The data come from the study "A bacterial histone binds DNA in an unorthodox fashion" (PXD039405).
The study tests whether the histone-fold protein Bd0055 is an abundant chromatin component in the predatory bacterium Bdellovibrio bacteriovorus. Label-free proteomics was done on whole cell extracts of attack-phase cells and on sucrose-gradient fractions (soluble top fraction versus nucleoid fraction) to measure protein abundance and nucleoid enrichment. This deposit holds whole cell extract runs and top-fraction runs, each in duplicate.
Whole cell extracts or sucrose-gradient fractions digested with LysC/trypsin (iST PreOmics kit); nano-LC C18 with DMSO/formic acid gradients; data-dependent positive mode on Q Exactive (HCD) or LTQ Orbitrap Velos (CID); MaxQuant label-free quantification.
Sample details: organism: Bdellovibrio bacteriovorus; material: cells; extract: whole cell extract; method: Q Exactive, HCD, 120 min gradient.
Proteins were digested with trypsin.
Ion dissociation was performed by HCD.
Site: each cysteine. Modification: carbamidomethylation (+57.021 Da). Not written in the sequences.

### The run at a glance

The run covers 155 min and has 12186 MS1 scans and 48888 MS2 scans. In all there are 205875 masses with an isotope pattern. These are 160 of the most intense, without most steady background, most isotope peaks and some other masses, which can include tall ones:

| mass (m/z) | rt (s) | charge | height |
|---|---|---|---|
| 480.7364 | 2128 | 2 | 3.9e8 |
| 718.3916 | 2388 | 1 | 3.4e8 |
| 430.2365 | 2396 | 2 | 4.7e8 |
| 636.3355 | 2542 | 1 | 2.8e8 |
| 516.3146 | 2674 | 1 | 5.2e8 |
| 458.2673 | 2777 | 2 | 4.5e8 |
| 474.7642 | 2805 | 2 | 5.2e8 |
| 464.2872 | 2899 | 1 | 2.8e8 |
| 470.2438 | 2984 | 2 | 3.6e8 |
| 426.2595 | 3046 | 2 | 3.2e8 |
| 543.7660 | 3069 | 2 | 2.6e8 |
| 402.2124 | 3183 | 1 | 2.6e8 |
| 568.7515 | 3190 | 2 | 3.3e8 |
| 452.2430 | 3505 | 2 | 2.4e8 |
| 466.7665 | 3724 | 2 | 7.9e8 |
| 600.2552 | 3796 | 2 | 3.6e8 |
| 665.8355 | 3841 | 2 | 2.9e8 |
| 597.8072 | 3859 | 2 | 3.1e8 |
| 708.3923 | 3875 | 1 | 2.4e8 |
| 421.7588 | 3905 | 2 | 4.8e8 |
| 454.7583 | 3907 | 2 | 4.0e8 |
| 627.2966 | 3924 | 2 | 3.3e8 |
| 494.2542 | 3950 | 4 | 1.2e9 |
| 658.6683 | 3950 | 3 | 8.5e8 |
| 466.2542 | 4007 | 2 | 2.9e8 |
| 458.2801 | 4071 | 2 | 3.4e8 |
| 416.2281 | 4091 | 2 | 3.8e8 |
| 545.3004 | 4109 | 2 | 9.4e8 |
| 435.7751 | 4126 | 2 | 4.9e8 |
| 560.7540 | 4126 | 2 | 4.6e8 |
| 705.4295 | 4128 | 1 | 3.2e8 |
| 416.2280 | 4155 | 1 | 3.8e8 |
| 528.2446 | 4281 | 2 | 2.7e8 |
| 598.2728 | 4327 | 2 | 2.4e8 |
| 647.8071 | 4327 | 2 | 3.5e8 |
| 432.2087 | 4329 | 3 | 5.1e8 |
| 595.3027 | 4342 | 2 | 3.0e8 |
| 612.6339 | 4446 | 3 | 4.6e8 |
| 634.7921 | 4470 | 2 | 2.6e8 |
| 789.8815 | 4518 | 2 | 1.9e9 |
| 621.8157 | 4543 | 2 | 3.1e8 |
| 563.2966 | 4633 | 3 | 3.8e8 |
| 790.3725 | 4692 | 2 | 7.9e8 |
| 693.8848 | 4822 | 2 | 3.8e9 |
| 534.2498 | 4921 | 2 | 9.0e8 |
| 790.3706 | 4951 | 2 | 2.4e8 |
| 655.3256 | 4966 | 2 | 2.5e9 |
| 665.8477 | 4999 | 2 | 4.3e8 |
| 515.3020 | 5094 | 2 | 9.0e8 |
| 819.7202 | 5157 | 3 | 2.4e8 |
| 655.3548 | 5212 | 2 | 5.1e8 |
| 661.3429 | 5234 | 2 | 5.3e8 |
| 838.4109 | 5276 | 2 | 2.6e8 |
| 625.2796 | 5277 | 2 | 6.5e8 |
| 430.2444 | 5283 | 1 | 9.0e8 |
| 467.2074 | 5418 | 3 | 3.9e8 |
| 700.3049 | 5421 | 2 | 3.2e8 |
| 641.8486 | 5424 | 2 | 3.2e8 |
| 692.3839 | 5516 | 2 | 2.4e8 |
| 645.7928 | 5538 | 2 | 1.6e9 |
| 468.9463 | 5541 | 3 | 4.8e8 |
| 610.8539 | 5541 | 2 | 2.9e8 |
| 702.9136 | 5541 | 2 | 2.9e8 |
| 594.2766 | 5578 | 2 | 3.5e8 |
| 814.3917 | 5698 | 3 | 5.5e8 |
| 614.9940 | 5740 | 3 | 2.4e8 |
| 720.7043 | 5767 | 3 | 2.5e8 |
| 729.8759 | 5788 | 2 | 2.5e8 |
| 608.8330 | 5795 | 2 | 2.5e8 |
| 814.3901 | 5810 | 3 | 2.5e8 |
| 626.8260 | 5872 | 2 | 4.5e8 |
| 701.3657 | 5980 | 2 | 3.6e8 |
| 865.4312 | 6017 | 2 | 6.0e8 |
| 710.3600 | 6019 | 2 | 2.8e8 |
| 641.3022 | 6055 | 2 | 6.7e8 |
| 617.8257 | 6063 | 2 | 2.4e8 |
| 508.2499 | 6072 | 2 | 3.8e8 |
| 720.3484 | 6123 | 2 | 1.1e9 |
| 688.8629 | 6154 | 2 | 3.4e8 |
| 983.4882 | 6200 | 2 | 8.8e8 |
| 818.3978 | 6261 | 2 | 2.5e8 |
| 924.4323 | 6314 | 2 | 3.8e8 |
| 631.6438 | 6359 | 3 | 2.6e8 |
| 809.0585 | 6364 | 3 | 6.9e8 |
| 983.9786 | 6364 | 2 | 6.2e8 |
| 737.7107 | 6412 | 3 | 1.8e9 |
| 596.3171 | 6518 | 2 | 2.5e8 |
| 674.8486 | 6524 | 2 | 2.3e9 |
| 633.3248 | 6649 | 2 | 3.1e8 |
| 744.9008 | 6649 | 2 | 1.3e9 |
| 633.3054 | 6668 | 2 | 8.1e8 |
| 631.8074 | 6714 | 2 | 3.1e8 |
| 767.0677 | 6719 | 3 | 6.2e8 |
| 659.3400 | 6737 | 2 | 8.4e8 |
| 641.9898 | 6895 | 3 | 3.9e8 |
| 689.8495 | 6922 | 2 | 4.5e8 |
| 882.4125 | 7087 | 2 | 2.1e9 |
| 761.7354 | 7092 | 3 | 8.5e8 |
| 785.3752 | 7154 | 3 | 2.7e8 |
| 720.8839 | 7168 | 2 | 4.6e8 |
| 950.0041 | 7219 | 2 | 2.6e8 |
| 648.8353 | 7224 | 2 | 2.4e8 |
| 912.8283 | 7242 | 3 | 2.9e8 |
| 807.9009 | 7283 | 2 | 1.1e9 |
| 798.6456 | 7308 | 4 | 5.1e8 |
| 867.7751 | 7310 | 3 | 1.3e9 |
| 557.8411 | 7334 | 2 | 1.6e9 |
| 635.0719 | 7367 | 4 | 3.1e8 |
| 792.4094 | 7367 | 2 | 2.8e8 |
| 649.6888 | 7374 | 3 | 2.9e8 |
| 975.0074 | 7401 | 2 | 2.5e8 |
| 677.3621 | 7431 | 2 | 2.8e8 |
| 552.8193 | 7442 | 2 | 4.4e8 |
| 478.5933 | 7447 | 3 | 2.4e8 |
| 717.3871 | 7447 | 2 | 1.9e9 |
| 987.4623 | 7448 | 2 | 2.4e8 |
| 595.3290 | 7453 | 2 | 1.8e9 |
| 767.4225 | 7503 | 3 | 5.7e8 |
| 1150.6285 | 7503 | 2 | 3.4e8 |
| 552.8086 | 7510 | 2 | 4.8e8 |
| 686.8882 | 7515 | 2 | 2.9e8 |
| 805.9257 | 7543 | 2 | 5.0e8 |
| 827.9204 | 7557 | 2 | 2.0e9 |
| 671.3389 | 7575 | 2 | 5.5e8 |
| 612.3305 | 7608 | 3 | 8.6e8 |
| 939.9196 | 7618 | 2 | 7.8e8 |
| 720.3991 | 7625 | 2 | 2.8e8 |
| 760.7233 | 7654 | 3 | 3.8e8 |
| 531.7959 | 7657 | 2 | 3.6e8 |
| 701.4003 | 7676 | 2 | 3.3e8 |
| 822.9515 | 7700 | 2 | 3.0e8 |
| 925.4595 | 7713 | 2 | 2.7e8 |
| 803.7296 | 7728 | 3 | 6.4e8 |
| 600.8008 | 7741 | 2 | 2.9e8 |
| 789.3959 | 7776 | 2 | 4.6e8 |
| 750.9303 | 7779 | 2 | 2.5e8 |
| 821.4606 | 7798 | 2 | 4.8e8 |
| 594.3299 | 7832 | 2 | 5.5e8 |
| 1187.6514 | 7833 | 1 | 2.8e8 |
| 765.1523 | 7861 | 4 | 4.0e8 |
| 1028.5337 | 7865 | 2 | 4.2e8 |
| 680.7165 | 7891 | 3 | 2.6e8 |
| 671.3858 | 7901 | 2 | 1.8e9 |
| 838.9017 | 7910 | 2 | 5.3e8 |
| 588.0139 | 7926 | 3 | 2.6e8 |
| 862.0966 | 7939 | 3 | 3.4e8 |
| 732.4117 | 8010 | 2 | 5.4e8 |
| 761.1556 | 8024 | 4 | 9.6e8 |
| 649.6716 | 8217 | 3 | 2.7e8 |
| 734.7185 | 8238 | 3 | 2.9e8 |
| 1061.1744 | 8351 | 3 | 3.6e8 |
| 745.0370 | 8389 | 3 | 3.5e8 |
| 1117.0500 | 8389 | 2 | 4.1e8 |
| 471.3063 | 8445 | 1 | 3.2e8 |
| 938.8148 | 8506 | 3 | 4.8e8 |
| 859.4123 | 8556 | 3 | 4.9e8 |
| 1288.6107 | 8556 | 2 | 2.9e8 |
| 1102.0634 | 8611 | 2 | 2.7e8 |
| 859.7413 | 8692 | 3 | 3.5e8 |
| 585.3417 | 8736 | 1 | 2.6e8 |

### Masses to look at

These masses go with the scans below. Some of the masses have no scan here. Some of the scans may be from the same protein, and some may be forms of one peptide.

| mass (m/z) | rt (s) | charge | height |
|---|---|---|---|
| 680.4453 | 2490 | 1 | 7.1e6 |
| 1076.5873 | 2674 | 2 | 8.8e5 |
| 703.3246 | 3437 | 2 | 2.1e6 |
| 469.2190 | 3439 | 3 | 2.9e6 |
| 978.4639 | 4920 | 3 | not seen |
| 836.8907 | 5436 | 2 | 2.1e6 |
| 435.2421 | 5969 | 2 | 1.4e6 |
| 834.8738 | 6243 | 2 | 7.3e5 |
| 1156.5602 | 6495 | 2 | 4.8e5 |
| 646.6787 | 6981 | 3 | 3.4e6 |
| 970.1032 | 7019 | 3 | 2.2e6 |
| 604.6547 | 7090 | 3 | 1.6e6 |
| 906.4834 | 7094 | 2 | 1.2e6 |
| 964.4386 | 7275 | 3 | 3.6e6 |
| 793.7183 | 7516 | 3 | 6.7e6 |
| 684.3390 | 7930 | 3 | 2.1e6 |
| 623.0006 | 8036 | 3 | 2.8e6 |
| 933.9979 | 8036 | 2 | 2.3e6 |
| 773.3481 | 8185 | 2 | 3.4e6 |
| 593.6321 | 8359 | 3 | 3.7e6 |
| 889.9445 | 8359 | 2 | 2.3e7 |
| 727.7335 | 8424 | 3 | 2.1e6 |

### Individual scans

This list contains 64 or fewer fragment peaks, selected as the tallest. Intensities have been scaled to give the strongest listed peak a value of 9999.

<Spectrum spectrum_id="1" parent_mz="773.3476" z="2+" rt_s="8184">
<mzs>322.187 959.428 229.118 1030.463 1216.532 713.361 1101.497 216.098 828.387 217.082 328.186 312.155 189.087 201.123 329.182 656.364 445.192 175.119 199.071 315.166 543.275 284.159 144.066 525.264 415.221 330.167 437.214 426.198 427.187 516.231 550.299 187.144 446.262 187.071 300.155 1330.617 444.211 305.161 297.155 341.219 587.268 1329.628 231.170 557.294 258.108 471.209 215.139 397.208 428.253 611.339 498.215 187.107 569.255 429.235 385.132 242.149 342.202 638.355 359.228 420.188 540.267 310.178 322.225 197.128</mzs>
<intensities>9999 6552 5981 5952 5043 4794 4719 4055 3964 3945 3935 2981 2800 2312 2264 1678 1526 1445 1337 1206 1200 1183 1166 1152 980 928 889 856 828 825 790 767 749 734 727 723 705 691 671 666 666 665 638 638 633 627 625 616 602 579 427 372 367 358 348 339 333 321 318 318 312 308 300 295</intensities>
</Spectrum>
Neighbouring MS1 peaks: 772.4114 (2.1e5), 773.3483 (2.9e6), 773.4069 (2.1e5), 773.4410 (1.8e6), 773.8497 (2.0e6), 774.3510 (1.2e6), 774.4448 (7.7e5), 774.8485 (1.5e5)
Ranked matches:
1. DTLDAAMDYLDFR - 99%
From: Uncharacterized protein (Bd0895, Q6MPG0)
Fragment matches: 175.119 [y1] | 187.071 [internal-DA] | 187.144 [internal-TL-CO] | 189.087 [a2] | 197.128 [internal-TL-H2O] | 199.071 [b2-H2O] | 201.123 [internal-LD-CO] | 215.139 [internal-TL] | 217.082 [b2] | 229.118 [internal-LD] | 258.108 [internal-DAA] | 300.155 [internal-LDA] | 305.161 [y2-NH3] | 312.155 [b3-H2O] | 322.187 [y2] | 330.167 [b3] | 420.188 [y3-NH3] | 427.187 [b4-H2O] | 437.214 [y3] | 445.192 [b4] | 471.209 [y7-H2O++] | 498.215 [b5-H2O] | 516.231 [b5] | 550.299 [y4] | 569.255 [b6-H2O] | 587.268 [b6] | 713.361 [y5] | 828.387 [y6] | 959.428 [y7] | 1030.463 [y8] | 1101.497 [y9] | 1216.532 [y10] | 1329.628 [y11]

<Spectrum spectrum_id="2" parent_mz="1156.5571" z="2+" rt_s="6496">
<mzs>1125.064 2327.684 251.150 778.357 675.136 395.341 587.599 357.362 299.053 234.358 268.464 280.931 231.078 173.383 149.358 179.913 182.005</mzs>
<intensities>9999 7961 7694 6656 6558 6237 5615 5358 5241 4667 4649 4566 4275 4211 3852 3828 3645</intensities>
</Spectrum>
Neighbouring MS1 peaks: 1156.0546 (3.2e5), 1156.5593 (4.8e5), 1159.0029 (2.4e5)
Ranked matches: none found

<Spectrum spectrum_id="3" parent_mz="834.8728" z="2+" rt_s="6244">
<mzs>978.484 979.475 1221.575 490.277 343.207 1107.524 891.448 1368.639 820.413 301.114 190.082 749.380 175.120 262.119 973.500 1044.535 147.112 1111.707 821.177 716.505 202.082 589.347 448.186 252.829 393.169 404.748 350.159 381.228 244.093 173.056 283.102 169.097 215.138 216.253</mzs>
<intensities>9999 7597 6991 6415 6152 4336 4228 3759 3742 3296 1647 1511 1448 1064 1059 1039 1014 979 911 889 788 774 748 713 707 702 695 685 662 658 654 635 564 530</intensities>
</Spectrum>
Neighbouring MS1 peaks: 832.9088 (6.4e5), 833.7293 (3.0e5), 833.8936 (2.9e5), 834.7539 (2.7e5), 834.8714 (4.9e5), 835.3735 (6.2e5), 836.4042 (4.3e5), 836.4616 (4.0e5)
Ranked matches:
1. DGQFNESAACVFPAR - 99%
From: Uncharacterized protein (Bd0895, Q6MPG0)
Fragment matches: 169.097 [internal-PA] | 173.056 [b2] | 175.120 [y1] | 244.093 [internal-NE] | 262.119 [internal-FN] | 283.102 [b3-H2O] | 301.114 [b3] | 343.207 [y3] | 448.186 [b4] | 490.277 [y4] | 589.347 [y5] | 749.380 [y6] | 820.413 [y7] | 891.448 [y8] | 978.484 [y9] | 1107.524 [y10] | 1221.575 [y11] | 1368.639 [y12]

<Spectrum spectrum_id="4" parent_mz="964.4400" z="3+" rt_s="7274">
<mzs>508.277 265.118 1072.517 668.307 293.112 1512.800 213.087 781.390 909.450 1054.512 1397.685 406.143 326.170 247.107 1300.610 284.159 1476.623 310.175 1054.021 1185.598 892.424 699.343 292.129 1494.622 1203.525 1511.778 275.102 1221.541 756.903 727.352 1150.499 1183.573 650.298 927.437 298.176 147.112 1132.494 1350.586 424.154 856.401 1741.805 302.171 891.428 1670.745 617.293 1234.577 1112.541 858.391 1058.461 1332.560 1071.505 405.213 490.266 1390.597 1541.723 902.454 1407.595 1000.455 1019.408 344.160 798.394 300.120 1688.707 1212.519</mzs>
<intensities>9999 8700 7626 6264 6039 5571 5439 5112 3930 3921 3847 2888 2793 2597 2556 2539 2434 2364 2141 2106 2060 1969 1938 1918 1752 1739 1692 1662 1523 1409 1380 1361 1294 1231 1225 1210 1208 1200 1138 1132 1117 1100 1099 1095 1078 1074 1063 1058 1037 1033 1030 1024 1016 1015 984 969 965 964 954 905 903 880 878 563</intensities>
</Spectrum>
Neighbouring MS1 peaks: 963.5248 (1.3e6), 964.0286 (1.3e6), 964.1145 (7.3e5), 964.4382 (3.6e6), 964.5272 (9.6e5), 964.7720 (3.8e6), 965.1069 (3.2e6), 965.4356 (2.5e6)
Ranked matches:
1. EYMAGNFSHLAEGSPDIYQLCPTYK - 99%
From: Transglycosylase SLT domain-containing protein (Bd1220, Q6MNM6)
Fragment matches: 147.112 [y1] | 213.087 [internal-PD] | 265.118 [a2] | 275.102 [b2-H2O] | 292.129 [internal-YQ] | 293.112 [b2] | 300.120 [internal-SPD] | 310.175 [y2] | 326.170 [internal-PDI] | 405.213 [internal-IYQ] | 406.143 [b3-H2O] | 424.154 [b3] | 490.266 [y4-H2O] | 508.277 [y4] | 617.293 [internal-PDIYQ] | 650.298 [y5-H2O] | 668.307 [y5] | 699.343 [y11++] | 781.390 [y6] | 891.428 [y7-H2O] | 892.424 [y7-NH3] | 909.450 [y7] | 1019.408 [b9-H2O] | 1054.512 [y8-H2O] | 1072.517 [y8] | 1132.494 [b10-H2O] | 1150.499 [b10] | 1185.598 [y9] | 1203.525 [b11-H2O] | 1221.541 [b11] | 1234.577 [y22++] | 1300.610 [y10] | 1332.560 [b12-H2O] | 1350.586 [b12] | 1397.685 [y11] | 1407.595 [b13] | 1476.623 [b14-H2O] | 1494.622 [b14] | 1541.723 [y13] | 1688.707 [b16-H2O] | 1741.805 [y15]

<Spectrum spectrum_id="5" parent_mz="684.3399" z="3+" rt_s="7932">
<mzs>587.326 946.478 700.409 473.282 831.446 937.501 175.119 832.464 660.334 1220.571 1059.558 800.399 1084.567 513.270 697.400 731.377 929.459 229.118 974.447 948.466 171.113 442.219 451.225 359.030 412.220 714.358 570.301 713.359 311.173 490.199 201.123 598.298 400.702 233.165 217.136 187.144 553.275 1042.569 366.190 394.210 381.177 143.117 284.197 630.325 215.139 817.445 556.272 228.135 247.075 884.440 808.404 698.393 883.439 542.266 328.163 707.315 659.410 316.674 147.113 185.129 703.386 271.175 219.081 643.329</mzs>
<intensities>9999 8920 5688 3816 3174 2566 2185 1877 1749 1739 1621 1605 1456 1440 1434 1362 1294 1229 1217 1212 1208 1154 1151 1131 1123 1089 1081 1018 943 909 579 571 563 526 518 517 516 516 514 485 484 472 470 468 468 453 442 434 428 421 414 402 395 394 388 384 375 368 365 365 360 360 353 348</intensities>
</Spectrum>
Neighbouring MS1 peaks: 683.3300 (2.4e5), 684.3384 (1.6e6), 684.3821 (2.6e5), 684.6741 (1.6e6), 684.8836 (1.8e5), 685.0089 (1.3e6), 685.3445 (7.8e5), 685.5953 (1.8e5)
Ranked matches:
1. TPVNTFACTLDMLNGQLR - 99%
From: Transglycosylase SLT domain-containing protein (Bd1220, Q6MNM6)
Fragment matches: 171.113 [a2] | 175.119 [y1] | 187.144 [internal-TL-CO] | 201.123 [internal-LD-CO] | 215.139 [internal-TL] | 219.081 [internal-DM-CO] | 228.135 [internal-LN] | 229.118 [internal-LD] | 247.075 [internal-DM] | 271.175 [y2-NH3] | 311.173 [internal-PVN] | 394.210 [b4-H2O] | 412.220 [b4] | 473.282 [y4] | 490.199 [internal-CTLD] | 513.270 [b5] | 570.301 [y5-NH3] | 587.326 [y5] | 630.325 [internal-PVNTFA] | 660.334 [b6] | 700.409 [y6] | 713.359 [b7-H2O] | 714.358 [b7-NH3] | 731.377 [b7] | 831.446 [y7] | 929.459 [y8-NH3] | 946.478 [y8] | 974.447 [b9-H2O] | 1059.558 [y9] | 1220.571 [b11]

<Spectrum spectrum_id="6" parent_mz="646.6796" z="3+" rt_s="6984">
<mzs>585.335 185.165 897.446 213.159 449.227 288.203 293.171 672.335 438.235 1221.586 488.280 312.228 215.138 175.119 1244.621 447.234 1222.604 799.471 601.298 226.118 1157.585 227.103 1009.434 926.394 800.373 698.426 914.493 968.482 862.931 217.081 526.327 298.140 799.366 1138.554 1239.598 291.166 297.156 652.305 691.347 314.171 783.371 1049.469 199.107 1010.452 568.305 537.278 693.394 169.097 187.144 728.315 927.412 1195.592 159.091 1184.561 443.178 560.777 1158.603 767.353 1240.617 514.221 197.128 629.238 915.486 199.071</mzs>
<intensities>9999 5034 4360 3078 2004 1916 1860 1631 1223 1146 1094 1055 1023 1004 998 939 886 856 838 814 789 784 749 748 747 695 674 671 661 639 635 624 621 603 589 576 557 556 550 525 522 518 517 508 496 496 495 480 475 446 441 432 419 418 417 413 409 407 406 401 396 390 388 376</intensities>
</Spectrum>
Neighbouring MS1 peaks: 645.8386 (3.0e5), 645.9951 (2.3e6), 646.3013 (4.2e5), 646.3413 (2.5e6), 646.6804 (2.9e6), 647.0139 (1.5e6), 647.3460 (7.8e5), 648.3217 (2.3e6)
Ranked matches:
1. VLTLEHSGWDTLPAEIR via the M+1 peak - 99%
From: Activator of Hsp90 ATPase homologue 1/2-like C-terminal domain-containing protein (Bd1784, Q6MM60)
Fragment matches: 159.091 [imm(W)] | 169.097 [internal-PA] | 175.119 [y1] | 185.165 [a2] | 187.144 [internal-LT-CO] | 197.128 [internal-LT-H2O] | 199.071 [internal-DT-H2O] | 213.159 [b2] | 215.138 [internal-LT] | 217.081 [internal-DT] | 288.203 [y2] | 293.171 [y5++] | 298.140 [internal-PAE] | 314.171 [internal-AEI] | 488.280 [y4] | 560.777 [b10-H2O++] | 568.305 [y5-NH3] | 585.335 [y5] | 691.347 [y12++] | 693.394 [b6] | 698.426 [y6] | 799.471 [y7] | 862.931 [y15++] | 914.493 [y8] | 1138.554 [b10] | 1157.585 [y10] | 1221.586 [b11-H2O] | 1239.598 [b11] | 1244.621 [y11]

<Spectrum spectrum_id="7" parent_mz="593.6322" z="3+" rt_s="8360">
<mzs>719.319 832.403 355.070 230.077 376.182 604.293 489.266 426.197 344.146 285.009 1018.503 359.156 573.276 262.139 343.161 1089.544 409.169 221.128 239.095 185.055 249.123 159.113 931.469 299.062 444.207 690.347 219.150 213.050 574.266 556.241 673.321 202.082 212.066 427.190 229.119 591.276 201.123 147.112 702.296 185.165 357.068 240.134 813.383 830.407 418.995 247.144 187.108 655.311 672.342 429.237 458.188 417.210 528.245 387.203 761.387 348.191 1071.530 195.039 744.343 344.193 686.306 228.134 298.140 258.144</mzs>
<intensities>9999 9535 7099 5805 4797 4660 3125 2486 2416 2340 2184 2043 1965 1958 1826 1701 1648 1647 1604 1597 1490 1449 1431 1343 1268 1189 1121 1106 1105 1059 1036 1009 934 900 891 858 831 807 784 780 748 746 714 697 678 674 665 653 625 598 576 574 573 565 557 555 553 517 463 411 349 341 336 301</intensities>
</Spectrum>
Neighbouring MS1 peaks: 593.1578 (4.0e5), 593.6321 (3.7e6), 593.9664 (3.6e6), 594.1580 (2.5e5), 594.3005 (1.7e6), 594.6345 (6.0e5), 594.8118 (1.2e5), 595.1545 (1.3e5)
Ranked matches:
1. DNLTFVASVIDDINDK - 70%
2. DNLTFVASVLDDINDK - 25%
These differ only by I and L, which have the same mass.
From: Transglycosylase SLT domain-containing protein (Bd1220, Q6MNM6)
Fragment matches (first sequence): 147.112 [y1] | 159.113 [internal-SV-CO] | 187.108 [internal-SV] | 201.123 [internal-ID-CO] | 202.082 [a2] | 212.066 [b2-H2O] | 213.050 [b2-NH3] | 219.150 [internal-FV-CO] | 221.128 [internal-TF-CO] | 228.134 [internal-NL] | 229.119 [internal-ID] | 230.077 [b2] | 240.134 [internal-VAS-H2O] | 247.144 [internal-FV] | 249.123 [internal-TF] | 258.144 [internal-VAS] | 262.139 [y2] | 343.161 [b3] | 344.146 [internal-IDD] | 348.191 [internal-TFV] | 359.156 [y3-NH3] | 376.182 [y3] | 426.197 [b4-H2O] | 444.207 [b4] | 458.188 [internal-DDIN] | 489.266 [y4] | 591.276 [b5] | 604.293 [y5] | 673.321 [b6-NH3] | 690.347 [b6] | 702.296 [y6-NH3] | 719.319 [y6] | 761.387 [b7] | 830.407 [b8-H2O] | 832.403 [y7] | 931.469 [y8] | 1018.503 [y9] | 1071.530 [y10-H2O] | 1089.544 [y10]

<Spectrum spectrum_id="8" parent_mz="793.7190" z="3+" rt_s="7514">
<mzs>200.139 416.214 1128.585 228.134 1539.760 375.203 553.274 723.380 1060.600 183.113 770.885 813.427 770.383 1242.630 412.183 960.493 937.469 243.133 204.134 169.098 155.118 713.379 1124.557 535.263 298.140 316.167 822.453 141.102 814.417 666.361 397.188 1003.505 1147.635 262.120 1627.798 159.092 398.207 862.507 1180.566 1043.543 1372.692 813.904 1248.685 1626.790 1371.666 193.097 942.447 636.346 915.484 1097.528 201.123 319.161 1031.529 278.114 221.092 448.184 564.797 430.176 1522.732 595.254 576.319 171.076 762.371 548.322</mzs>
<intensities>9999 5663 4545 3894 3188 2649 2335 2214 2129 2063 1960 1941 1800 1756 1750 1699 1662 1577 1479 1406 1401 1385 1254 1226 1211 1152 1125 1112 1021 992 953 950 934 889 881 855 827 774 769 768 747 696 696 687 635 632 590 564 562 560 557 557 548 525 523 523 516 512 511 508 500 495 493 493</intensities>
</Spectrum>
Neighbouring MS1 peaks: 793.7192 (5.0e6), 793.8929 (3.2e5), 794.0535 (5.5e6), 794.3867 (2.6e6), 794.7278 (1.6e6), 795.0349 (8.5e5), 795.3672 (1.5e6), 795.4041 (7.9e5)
Ranked matches:
1. NLFGGYTSPAENPAFFLHPDGK - 99%
From: Uncharacterized protein (Bd0895, Q6MPG0)
Fragment matches: 141.102 [internal-PA-CO] | 169.098 [internal-PA] | 193.097 [internal-GY-CO] | 200.139 [a2] | 204.134 [y2] | 221.092 [internal-GY] | 228.134 [b2] | 262.120 [internal-FGG] | 278.114 [internal-GGY] | 298.140 [internal-PAE] | 316.167 [internal-PAF] | 319.161 [y3] | 375.203 [b3] | 398.207 [y4-H2O] | 412.183 [internal-PAEN] | 416.214 [y4] | 535.263 [y5-H2O] | 553.274 [y5] | 564.797 [y10++] | 576.319 [internal-PAFFL] | 666.361 [y6] | 713.379 [internal-PAFFLH] | 770.383 [y14++] | 770.885 [y14++ M+1] | 813.427 [y7] | 813.904 [y15++] | 960.493 [y8] | 1031.529 [y9] | 1128.585 [y10] | 1242.630 [y11] | 1371.666 [y12] | 1522.732 [y14-NH3] | 1539.760 [y14] | 1626.790 [y15] | 1627.798 [y15 M+1]

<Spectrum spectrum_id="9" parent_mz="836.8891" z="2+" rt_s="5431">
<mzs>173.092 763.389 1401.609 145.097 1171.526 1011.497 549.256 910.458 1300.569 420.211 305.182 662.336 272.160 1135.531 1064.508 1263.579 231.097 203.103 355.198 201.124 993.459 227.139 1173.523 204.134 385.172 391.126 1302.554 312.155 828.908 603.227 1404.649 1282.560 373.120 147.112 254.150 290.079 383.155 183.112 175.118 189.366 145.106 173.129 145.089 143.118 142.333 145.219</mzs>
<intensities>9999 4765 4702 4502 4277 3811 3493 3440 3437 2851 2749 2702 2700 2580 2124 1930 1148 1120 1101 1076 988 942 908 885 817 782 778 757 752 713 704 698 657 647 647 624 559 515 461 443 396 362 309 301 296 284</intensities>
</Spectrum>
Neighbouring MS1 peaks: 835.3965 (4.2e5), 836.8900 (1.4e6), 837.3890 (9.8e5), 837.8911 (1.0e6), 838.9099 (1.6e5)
Ranked matches:
1. TAVTECTFTIEDTGK - 99%
From: Activator of Hsp90 ATPase homologue 1/2-like C-terminal domain-containing protein (Bd1784, Q6MM60)
Fragment matches: 145.097 [a2] | 147.112 [y1] | 173.092 [b2] | 173.129 [internal-VT-CO] | 183.112 [internal-VT-H2O] | 201.124 [internal-VT] | 203.103 [internal-TE-CO] | 204.134 [y2] | 231.097 [internal-TE] | 254.150 [b3-H2O] | 272.160 [b3] | 290.079 [internal-EC] | 305.182 [y3] | 355.198 [b4-H2O] | 373.120 [internal-TEC-H2O] | 391.126 [internal-TEC] | 420.211 [y4] | 549.256 [y5] | 662.336 [y6] | 763.389 [y7] | 910.458 [y8] | 1011.497 [y9] | 1171.526 [y10] | 1282.560 [y11-H2O] | 1300.569 [y11] | 1401.609 [y12]

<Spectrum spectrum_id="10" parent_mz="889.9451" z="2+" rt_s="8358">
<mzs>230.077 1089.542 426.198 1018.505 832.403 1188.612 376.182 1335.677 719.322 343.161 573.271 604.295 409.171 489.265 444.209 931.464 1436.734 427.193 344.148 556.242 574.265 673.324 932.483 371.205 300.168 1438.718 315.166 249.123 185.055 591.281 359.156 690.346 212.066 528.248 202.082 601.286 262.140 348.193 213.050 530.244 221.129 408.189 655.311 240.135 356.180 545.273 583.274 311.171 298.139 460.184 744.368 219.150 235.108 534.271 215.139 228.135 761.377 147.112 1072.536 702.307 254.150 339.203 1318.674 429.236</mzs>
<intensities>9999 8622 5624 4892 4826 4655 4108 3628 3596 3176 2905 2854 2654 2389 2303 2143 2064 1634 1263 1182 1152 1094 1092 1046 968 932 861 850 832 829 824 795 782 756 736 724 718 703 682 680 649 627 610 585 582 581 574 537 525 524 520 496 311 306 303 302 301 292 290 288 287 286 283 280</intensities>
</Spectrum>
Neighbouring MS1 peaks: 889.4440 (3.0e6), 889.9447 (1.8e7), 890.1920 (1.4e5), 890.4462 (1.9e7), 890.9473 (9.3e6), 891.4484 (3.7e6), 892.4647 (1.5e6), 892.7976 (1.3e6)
Ranked matches:
1. DNLTFVASVIDDINDK - 70%
2. DNLTFVASVLDDINDK - 25%
These differ only by I and L, which have the same mass.
From: Transglycosylase SLT domain-containing protein (Bd1220, Q6MNM6)
Fragment matches (first sequence): 147.112 [y1] | 202.082 [a2] | 212.066 [b2-H2O] | 213.050 [b2-NH3] | 215.139 [internal-LT] | 221.129 [internal-TF-CO] | 228.135 [internal-NL] | 230.077 [b2] | 249.123 [internal-TF] | 262.140 [y2] | 315.166 [a3] | 343.161 [b3] | 344.148 [internal-IDD] | 348.193 [internal-TFV] | 359.156 [y3-NH3] | 376.182 [y3] | 426.198 [b4-H2O] | 444.209 [b4] | 489.265 [y4] | 545.273 [y10++] | 573.271 [b5-H2O] | 591.281 [b5] | 604.295 [y5] | 673.324 [b6-NH3] | 690.346 [b6] | 719.322 [y6] | 761.377 [b7] | 832.403 [y7] | 931.464 [y8] | 1018.505 [y9] | 1089.542 [y10] | 1188.612 [y11] | 1335.677 [y12] | 1436.734 [y13]

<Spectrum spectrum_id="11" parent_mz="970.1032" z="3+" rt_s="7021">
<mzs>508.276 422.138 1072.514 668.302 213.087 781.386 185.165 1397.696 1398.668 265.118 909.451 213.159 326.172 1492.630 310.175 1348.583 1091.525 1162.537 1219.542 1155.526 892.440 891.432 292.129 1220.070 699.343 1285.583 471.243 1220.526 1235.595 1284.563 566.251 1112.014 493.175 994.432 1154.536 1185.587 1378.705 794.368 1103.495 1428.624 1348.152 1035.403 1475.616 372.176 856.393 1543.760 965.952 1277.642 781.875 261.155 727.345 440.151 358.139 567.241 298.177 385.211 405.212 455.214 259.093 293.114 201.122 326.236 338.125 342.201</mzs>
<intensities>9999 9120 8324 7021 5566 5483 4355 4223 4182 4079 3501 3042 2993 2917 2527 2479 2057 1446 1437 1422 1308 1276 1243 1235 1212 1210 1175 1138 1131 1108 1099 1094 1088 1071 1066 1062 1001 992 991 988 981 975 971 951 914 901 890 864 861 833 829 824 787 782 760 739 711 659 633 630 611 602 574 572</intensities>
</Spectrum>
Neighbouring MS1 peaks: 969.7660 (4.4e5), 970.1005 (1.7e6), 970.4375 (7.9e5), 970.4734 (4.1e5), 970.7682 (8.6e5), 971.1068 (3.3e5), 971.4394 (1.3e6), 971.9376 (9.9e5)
Ranked matches:
1. EYM[+15.9949]AGNFSHLAEGSPDIYQLCPTYK via the M+1 peak - 90%
From: Transglycosylase SLT domain-containing protein (Bd1220, Q6MNM6)
Fragment matches: 213.087 [internal-PD] | 265.118 [a2] | 292.129 [internal-YQ] | 293.114 [b2] | 310.175 [y2] | 326.172 [internal-PDI] | 405.212 [internal-IYQ] | 422.138 [b3-H2O] | 440.151 [b3] | 493.175 [b4-H2O] | 508.276 [y4] | 668.302 [y5] | 699.343 [y11++] | 781.386 [y6] | 891.432 [y7-H2O] | 892.440 [y7-NH3] | 909.451 [y7] | 1035.403 [b9-H2O] | 1072.514 [y8] | 1185.587 [y9] | 1219.542 [b11-H2O] | 1220.526 [b11-NH3] | 1348.583 [b12-H2O] | 1397.696 [y11] | 1492.630 [b14-H2O]

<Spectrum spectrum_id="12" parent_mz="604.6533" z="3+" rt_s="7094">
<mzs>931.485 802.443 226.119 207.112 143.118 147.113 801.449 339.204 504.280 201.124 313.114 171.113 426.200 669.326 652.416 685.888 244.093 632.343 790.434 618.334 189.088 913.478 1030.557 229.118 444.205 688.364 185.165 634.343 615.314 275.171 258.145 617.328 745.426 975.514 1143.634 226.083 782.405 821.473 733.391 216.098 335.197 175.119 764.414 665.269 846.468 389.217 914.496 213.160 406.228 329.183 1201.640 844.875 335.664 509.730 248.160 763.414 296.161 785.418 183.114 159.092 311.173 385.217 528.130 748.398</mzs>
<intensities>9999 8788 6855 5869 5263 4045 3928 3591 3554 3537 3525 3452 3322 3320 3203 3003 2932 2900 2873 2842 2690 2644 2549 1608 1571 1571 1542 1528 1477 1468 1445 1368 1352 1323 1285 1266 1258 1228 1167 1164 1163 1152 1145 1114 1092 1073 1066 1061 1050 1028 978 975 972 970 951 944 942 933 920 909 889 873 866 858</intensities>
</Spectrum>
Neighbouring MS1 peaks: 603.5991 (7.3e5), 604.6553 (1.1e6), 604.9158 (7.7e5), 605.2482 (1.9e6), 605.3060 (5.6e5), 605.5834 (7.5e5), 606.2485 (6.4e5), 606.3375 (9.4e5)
Ranked matches:
1. NESLPQLVEGLQTQQK - 99%
From: Uncharacterized protein (Bd0895, Q6MPG0)
Fragment matches: 143.118 [internal-GL-CO] | 147.113 [y1] | 171.113 [internal-GL] | 183.114 [internal-SL-H2O] | 185.165 [internal-LV-CO] | 201.124 [internal-SL] | 213.160 [internal-LV] | 216.098 [a2] | 226.083 [b2-H2O] | 226.119 [internal-PQ] | 229.118 [internal-VE] | 244.093 [b2] | 258.145 [y2-NH3] | 275.171 [y2] | 313.114 [b3-H2O] | 339.204 [internal-LPQ] | 385.217 [y3-H2O] | 426.200 [b4-H2O] | 444.205 [b4] | 504.280 [y4] | 615.314 [y5-NH3] | 632.343 [y5] | 669.326 [b6] | 745.426 [y6] | 782.405 [b7] | 785.418 [y7-NH3] | 802.443 [y7] | 913.478 [y8-H2O] | 931.485 [y8] | 1030.557 [y9] | 1143.634 [y10]

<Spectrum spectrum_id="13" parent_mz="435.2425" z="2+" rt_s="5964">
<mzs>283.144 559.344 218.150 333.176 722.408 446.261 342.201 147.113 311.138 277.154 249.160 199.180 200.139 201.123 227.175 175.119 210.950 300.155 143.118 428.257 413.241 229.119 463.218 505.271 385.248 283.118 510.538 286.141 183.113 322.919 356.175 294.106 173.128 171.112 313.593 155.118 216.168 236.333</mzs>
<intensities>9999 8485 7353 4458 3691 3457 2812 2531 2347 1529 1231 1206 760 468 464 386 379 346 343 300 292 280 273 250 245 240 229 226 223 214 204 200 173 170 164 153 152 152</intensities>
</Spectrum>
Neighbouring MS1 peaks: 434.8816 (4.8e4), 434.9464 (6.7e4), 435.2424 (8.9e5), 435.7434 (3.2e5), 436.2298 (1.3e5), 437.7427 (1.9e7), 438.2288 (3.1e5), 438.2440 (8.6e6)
Ranked matches:
1. FYLLDAK - 70%
2. FYLIDAK - 25%
These differ only by I and L, which have the same mass.
From: Uncharacterized protein (Bd0895, Q6MPG0)
Fragment matches (first sequence): 147.113 [y1] | 199.180 [internal-LL-CO] | 200.139 [y2-H2O] | 201.123 [y2-NH3] | 218.150 [y2] | 227.175 [internal-LL] | 229.119 [internal-LD] | 249.160 [internal-YL-CO] | 277.154 [internal-YL] | 283.144 [a2] | 300.155 [internal-LDA] | 311.138 [b2] | 333.176 [y3] | 342.201 [internal-LLD] | 413.241 [internal-LLDA] | 446.261 [y4] | 559.344 [y5] | 722.408 [y6]

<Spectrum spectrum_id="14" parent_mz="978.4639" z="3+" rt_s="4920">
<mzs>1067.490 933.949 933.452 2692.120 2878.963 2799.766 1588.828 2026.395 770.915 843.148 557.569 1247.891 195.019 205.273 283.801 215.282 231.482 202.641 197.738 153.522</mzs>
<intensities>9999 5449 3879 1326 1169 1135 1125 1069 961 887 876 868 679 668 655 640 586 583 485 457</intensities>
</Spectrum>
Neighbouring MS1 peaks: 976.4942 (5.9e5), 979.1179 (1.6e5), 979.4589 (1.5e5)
Ranked matches: no reliable match

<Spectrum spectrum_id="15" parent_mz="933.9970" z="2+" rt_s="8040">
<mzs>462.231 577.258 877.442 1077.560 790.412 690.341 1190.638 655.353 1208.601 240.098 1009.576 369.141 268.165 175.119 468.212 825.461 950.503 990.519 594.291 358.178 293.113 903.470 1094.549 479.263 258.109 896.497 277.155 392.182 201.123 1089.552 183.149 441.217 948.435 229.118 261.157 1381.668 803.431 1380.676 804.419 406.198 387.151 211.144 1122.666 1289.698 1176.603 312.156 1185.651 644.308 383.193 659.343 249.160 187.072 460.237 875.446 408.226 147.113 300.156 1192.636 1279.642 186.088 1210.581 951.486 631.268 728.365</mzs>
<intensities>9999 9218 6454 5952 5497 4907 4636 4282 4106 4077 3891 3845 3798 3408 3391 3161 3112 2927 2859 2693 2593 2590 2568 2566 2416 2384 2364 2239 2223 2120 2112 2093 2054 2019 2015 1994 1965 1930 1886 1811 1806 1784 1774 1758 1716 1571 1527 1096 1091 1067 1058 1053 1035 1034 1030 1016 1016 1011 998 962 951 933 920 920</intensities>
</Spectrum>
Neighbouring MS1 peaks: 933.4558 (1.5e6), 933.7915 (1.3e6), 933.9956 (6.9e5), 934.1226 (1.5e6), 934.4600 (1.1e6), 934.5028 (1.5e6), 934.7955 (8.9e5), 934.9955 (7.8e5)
Ranked matches:
1. ATLYEVISLSPVDAFNK - 99%
From: Uncharacterized protein (Bd0895, Q6MPG0)
Fragment matches: 147.113 [y1] | 261.157 [y2] | 268.165 [b3-H2O] | 312.156 [internal-PVD] | 383.193 [internal-PVDA] | 392.182 [internal-YEV] | 406.198 [internal-LYE] | 408.226 [y3] | 462.231 [y4-NH3] | 479.263 [y4] | 577.258 [y5-NH3] | 594.291 [y5] | 644.308 [internal-PVDAFN] | 659.343 [b6-H2O] | 790.412 [y7] | 877.442 [y8] | 990.519 [y9] | 1077.560 [y10] | 1190.638 [y11] | 1289.698 [y12]
Apparently also in the isolation window: LTLSEMAILAGLPQAPSR (2+), giving 175.119 [y1] | 655.353 [y6] | 825.461 [y8] | 896.497 [y9] | 1009.576 [y10] | 1122.666 [y11]

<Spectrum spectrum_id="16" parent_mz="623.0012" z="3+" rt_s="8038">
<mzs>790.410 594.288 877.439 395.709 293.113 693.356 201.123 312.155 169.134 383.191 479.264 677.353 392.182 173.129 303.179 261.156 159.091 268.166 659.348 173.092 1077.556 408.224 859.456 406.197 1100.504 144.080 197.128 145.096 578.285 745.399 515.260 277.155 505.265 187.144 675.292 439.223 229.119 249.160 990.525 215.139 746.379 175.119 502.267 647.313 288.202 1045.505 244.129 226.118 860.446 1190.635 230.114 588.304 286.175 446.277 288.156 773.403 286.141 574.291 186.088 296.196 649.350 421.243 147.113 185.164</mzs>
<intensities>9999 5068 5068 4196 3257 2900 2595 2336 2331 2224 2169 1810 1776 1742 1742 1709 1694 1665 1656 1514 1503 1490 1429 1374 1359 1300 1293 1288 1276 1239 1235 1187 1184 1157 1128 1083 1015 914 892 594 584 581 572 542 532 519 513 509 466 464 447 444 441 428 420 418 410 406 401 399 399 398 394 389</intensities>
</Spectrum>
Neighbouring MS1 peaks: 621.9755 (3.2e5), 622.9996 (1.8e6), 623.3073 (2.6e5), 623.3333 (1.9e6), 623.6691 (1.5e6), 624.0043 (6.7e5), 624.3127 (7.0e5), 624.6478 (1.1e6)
Same neutral mass as scan 15, at another charge and at about the same time. The peaks in common include that scan's y3, y4, y5, y7, y8, y9, y10 and y11.
Ranked matches:
1. ATLYEVISLSPVDAFNK - 99%
From: Uncharacterized protein (Bd0895, Q6MPG0)
Fragment matches: 145.096 [a2] | 147.113 [y1] | 169.134 [internal-PV-CO] | 173.092 [b2] | 173.129 [internal-IS-CO] | 187.144 [internal-TL-CO] | 197.128 [internal-PV] | 201.123 [internal-IS] | 215.139 [internal-TL] | 229.119 [internal-EV] | 244.129 [y2-NH3] | 249.160 [internal-LY-CO] | 261.156 [y2] | 268.166 [b3-H2O] | 277.155 [internal-LY] | 286.141 [internal-VDA] | 286.175 [b3] | 288.156 [internal-SLS] | 293.113 [internal-YE] | 312.155 [internal-PVD] | 383.191 [internal-PVDA] | 392.182 [internal-YEV] | 395.709 [y7++] | 406.197 [internal-LYE] | 408.224 [y3] | 439.223 [y8++] | 479.264 [y4] | 505.265 [internal-LYEV] | 578.285 [b5] | 594.288 [y5] | 677.353 [b6] | 693.356 [y6] | 790.410 [y7] | 859.456 [b8-H2O] | 877.439 [y8] | 990.525 [y9] | 1077.556 [y10] | 1190.635 [y11]

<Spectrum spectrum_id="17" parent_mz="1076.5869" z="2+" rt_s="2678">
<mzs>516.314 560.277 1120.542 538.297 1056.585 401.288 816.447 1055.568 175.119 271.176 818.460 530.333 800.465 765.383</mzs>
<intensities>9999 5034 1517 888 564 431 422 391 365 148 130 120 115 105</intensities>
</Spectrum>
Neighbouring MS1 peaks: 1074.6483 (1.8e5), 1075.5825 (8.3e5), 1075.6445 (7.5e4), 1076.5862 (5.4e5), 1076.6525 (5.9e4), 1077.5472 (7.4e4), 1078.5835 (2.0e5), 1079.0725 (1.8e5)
Ranked matches: no confident match

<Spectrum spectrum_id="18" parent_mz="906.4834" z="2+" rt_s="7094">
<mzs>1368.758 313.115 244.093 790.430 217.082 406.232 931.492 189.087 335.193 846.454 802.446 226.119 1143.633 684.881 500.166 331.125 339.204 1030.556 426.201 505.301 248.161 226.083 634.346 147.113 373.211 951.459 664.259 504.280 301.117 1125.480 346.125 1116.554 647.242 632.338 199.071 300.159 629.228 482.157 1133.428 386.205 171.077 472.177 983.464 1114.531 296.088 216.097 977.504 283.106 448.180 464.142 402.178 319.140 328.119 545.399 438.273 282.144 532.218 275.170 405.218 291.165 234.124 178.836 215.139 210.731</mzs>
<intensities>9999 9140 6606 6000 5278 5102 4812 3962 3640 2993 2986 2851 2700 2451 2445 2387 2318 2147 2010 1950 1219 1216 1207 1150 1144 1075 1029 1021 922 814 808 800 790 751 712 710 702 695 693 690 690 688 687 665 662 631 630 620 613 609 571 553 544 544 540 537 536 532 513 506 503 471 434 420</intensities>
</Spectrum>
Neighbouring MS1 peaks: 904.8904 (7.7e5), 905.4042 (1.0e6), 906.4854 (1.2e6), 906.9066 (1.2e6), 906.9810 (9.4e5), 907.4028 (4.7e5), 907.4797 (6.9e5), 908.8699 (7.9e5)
The same neutral mass as scan 12, at another charge and at about the same time. Shared peaks include that scan's y1, y2, y4, y5, y7, y8, y9 and y10.
Ranked matches:
1. NESLPQLVEGLQTQQK - 99%
From: Uncharacterized protein (Bd0895, Q6MPG0)
Fragment matches: 147.113 [y1] | 189.087 [internal-ES-CO] | 199.071 [internal-ES-H2O] | 216.097 [a2] | 217.082 [internal-ES] | 226.083 [b2-H2O] | 226.119 [internal-PQ] | 244.093 [b2] | 275.170 [y2] | 282.144 [internal-EGL-H2O] | 300.159 [internal-EGL] | 313.115 [b3-H2O] | 331.125 [b3] | 339.204 [internal-LPQ] | 386.205 [y3-NH3] | 426.201 [b4-H2O] | 438.273 [internal-PQLV] | 504.280 [y4] | 632.338 [y5] | 684.881 [y12++] | 802.446 [y7] | 931.492 [y8] | 1030.556 [y9] | 1143.633 [y10] | 1368.758 [y12]

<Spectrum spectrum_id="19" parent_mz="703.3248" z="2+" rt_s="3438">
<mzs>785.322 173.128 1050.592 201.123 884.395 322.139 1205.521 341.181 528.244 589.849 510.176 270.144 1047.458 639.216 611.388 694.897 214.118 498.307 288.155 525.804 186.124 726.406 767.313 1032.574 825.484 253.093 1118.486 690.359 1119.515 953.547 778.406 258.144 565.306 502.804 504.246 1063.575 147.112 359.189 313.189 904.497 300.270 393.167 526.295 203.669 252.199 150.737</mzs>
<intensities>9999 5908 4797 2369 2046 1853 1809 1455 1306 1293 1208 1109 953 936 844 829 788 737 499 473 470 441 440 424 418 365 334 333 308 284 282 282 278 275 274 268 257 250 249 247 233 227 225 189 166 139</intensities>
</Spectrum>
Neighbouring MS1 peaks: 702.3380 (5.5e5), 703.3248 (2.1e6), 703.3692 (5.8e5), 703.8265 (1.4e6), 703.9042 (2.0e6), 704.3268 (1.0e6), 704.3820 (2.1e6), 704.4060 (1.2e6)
Ranked matches:
1. SISAYVPCHDEK - 99%
From: Transglycosylase SLT domain-containing protein (Bd1220, Q6MNM6)
Fragment matches: 147.112 [y1] | 173.128 [a2] | 201.123 [b2] | 253.093 [internal-HD] | 258.144 [y2-H2O] | 270.144 [b3-H2O] | 288.155 [b3] | 322.139 [internal-SAY] | 341.181 [b4-H2O] | 359.189 [b4] | 393.167 [y6++] | 504.246 [b5-H2O] | 510.176 [internal-PCHD] | 528.244 [y4] | 639.216 [internal-PCHDE] | 767.313 [y6-H2O] | 785.322 [y6] | 884.395 [y7] | 1047.458 [y8] | 1118.486 [y9] | 1205.521 [y10]

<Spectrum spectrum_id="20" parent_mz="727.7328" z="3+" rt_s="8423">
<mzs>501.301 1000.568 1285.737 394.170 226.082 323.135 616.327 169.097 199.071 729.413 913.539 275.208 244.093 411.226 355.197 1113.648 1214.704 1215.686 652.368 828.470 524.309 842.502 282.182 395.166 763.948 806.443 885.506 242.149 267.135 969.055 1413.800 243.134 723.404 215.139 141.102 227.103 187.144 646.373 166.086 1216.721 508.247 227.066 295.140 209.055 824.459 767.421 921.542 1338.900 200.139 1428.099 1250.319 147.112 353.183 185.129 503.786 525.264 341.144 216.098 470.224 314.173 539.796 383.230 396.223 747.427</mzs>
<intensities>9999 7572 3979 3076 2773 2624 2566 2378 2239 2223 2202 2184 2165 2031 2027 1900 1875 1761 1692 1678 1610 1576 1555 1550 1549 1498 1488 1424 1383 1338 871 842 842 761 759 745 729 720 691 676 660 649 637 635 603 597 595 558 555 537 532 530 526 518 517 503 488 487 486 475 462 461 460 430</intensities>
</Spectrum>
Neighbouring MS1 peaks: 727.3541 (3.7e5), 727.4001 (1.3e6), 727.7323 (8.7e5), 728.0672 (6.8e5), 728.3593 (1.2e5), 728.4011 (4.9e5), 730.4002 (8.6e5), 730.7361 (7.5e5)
Ranked matches:
1. ENPALELQATISALLDPEKK via the M+1 peak - 99%
From: Uncharacterized protein (Bd0895, Q6MPG0)
Fragment matches: 141.102 [internal-PA-CO] | 147.112 [y1] | 169.097 [internal-PA] | 185.129 [internal-AL] | 187.144 [internal-TI-CO] | 215.139 [internal-TI] | 216.098 [a2] | 226.082 [b2-H2O] | 227.066 [b2-NH3] | 227.103 [internal-PE] | 242.149 [y4-H2O++] | 243.134 [internal-LE] | 244.093 [b2] | 275.208 [y2] | 282.182 [internal-PAL] | 314.173 [internal-ALE] | 323.135 [b3-H2O] | 341.144 [b3] | 355.197 [internal-PEK] | 394.170 [b4-H2O] | 396.223 [internal-NPAL] | 411.226 [internal-PALE] | 470.224 [internal-DPEK] | 501.301 [y4] | 508.247 [b5-NH3] | 524.309 [internal-PALEL] | 525.264 [b5] | 616.327 [y5] | 646.373 [y18+++] | 652.368 [internal-PALELQ] | 729.413 [y6] | 763.948 [y14++] | 828.470 [y15++] | 842.502 [y7] | 913.539 [y8] | 969.055 [y18++] | 1000.568 [y9] | 1113.648 [y10] | 1214.704 [y11] | 1285.737 [y12] | 1413.800 [y13]

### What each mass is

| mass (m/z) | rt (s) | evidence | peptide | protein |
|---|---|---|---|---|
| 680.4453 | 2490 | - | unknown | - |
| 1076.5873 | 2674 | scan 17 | unknown | - |
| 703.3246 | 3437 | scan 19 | SISAYVPCHDEK | Transglycosylase SLT domain-containing protein (Q6MNM6) |
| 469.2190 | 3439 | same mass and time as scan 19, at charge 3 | SISAYVPCHDEK | Transglycosylase SLT domain-containing protein (Q6MNM6) |
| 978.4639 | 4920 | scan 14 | unknown | - |
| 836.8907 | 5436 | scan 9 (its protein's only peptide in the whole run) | TAVTECTFTIEDTGK | Activator of Hsp90 ATPase homologue 1/2-like C-terminal domain-containing protein (Q6MM60) (rests on one peptide) |
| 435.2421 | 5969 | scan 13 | FYLLDAK (I or L uncertain) | Uncharacterized protein (Q6MPG0) |
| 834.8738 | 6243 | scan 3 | DGQFNESAACVFPAR | Uncharacterized protein (Q6MPG0) |
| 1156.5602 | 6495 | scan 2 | unknown | - |
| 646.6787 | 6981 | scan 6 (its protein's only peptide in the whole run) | VLTLEHSGWDTLPAEIR via the M+1 peak | Activator of Hsp90 ATPase homologue 1/2-like C-terminal domain-containing protein (Q6MM60) (rests on one peptide) |
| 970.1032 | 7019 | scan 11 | EYM[+15.9949]AGNFSHLAEGSPDIYQLCPTYK via the M+1 peak | Transglycosylase SLT domain-containing protein (Q6MNM6) |
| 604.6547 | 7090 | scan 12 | NESLPQLVEGLQTQQK | Uncharacterized protein (Q6MPG0) |
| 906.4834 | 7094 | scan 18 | NESLPQLVEGLQTQQK | Uncharacterized protein (Q6MPG0) |
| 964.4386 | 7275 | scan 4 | EYMAGNFSHLAEGSPDIYQLCPTYK | Transglycosylase SLT domain-containing protein (Q6MNM6) |
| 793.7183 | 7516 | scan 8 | NLFGGYTSPAENPAFFLHPDGK | Uncharacterized protein (Q6MPG0) |
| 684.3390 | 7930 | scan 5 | TPVNTFACTLDMLNGQLR | Transglycosylase SLT domain-containing protein (Q6MNM6) |
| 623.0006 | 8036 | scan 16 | ATLYEVISLSPVDAFNK | Uncharacterized protein (Q6MPG0) |
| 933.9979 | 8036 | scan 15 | ATLYEVISLSPVDAFNK | Uncharacterized protein (Q6MPG0) |
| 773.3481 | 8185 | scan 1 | DTLDAAMDYLDFR | Uncharacterized protein (Q6MPG0) |
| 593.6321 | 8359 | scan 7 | DNLTFVASVIDDINDK (I or L uncertain) | Transglycosylase SLT domain-containing protein (Q6MNM6) |
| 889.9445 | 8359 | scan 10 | DNLTFVASVIDDINDK (I or L uncertain) | Transglycosylase SLT domain-containing protein (Q6MNM6) |
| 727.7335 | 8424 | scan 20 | ENPALELQATISALLDPEKK via the M+1 peak | Uncharacterized protein (Q6MPG0) |

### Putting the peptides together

- Scans 1, 3, 8, 12, 13, 15, 16, 18 and 20: 7 peptides of Uncharacterized protein (Bd0895, Q6MPG0). These scans cover residues 56-97, 102-116, 348-363, 365-377, 440-446 and 486-502 of its 638 residues.
- Scans 4, 5, 7, 10, 11 and 19: 4 peptides of Transglycosylase SLT domain-containing protein (Bd1220, Q6MNM6). These scans cover residues 47-62, 88-112, 175-192 and 222-233 of its 265 residues.
- Scans 6 and 9: 2 peptides of Activator of Hsp90 ATPase homologue 1/2-like C-terminal domain-containing protein (Bd1784, Q6MM60). These scans cover residues 85-99 and 102-118 of its 142 residues.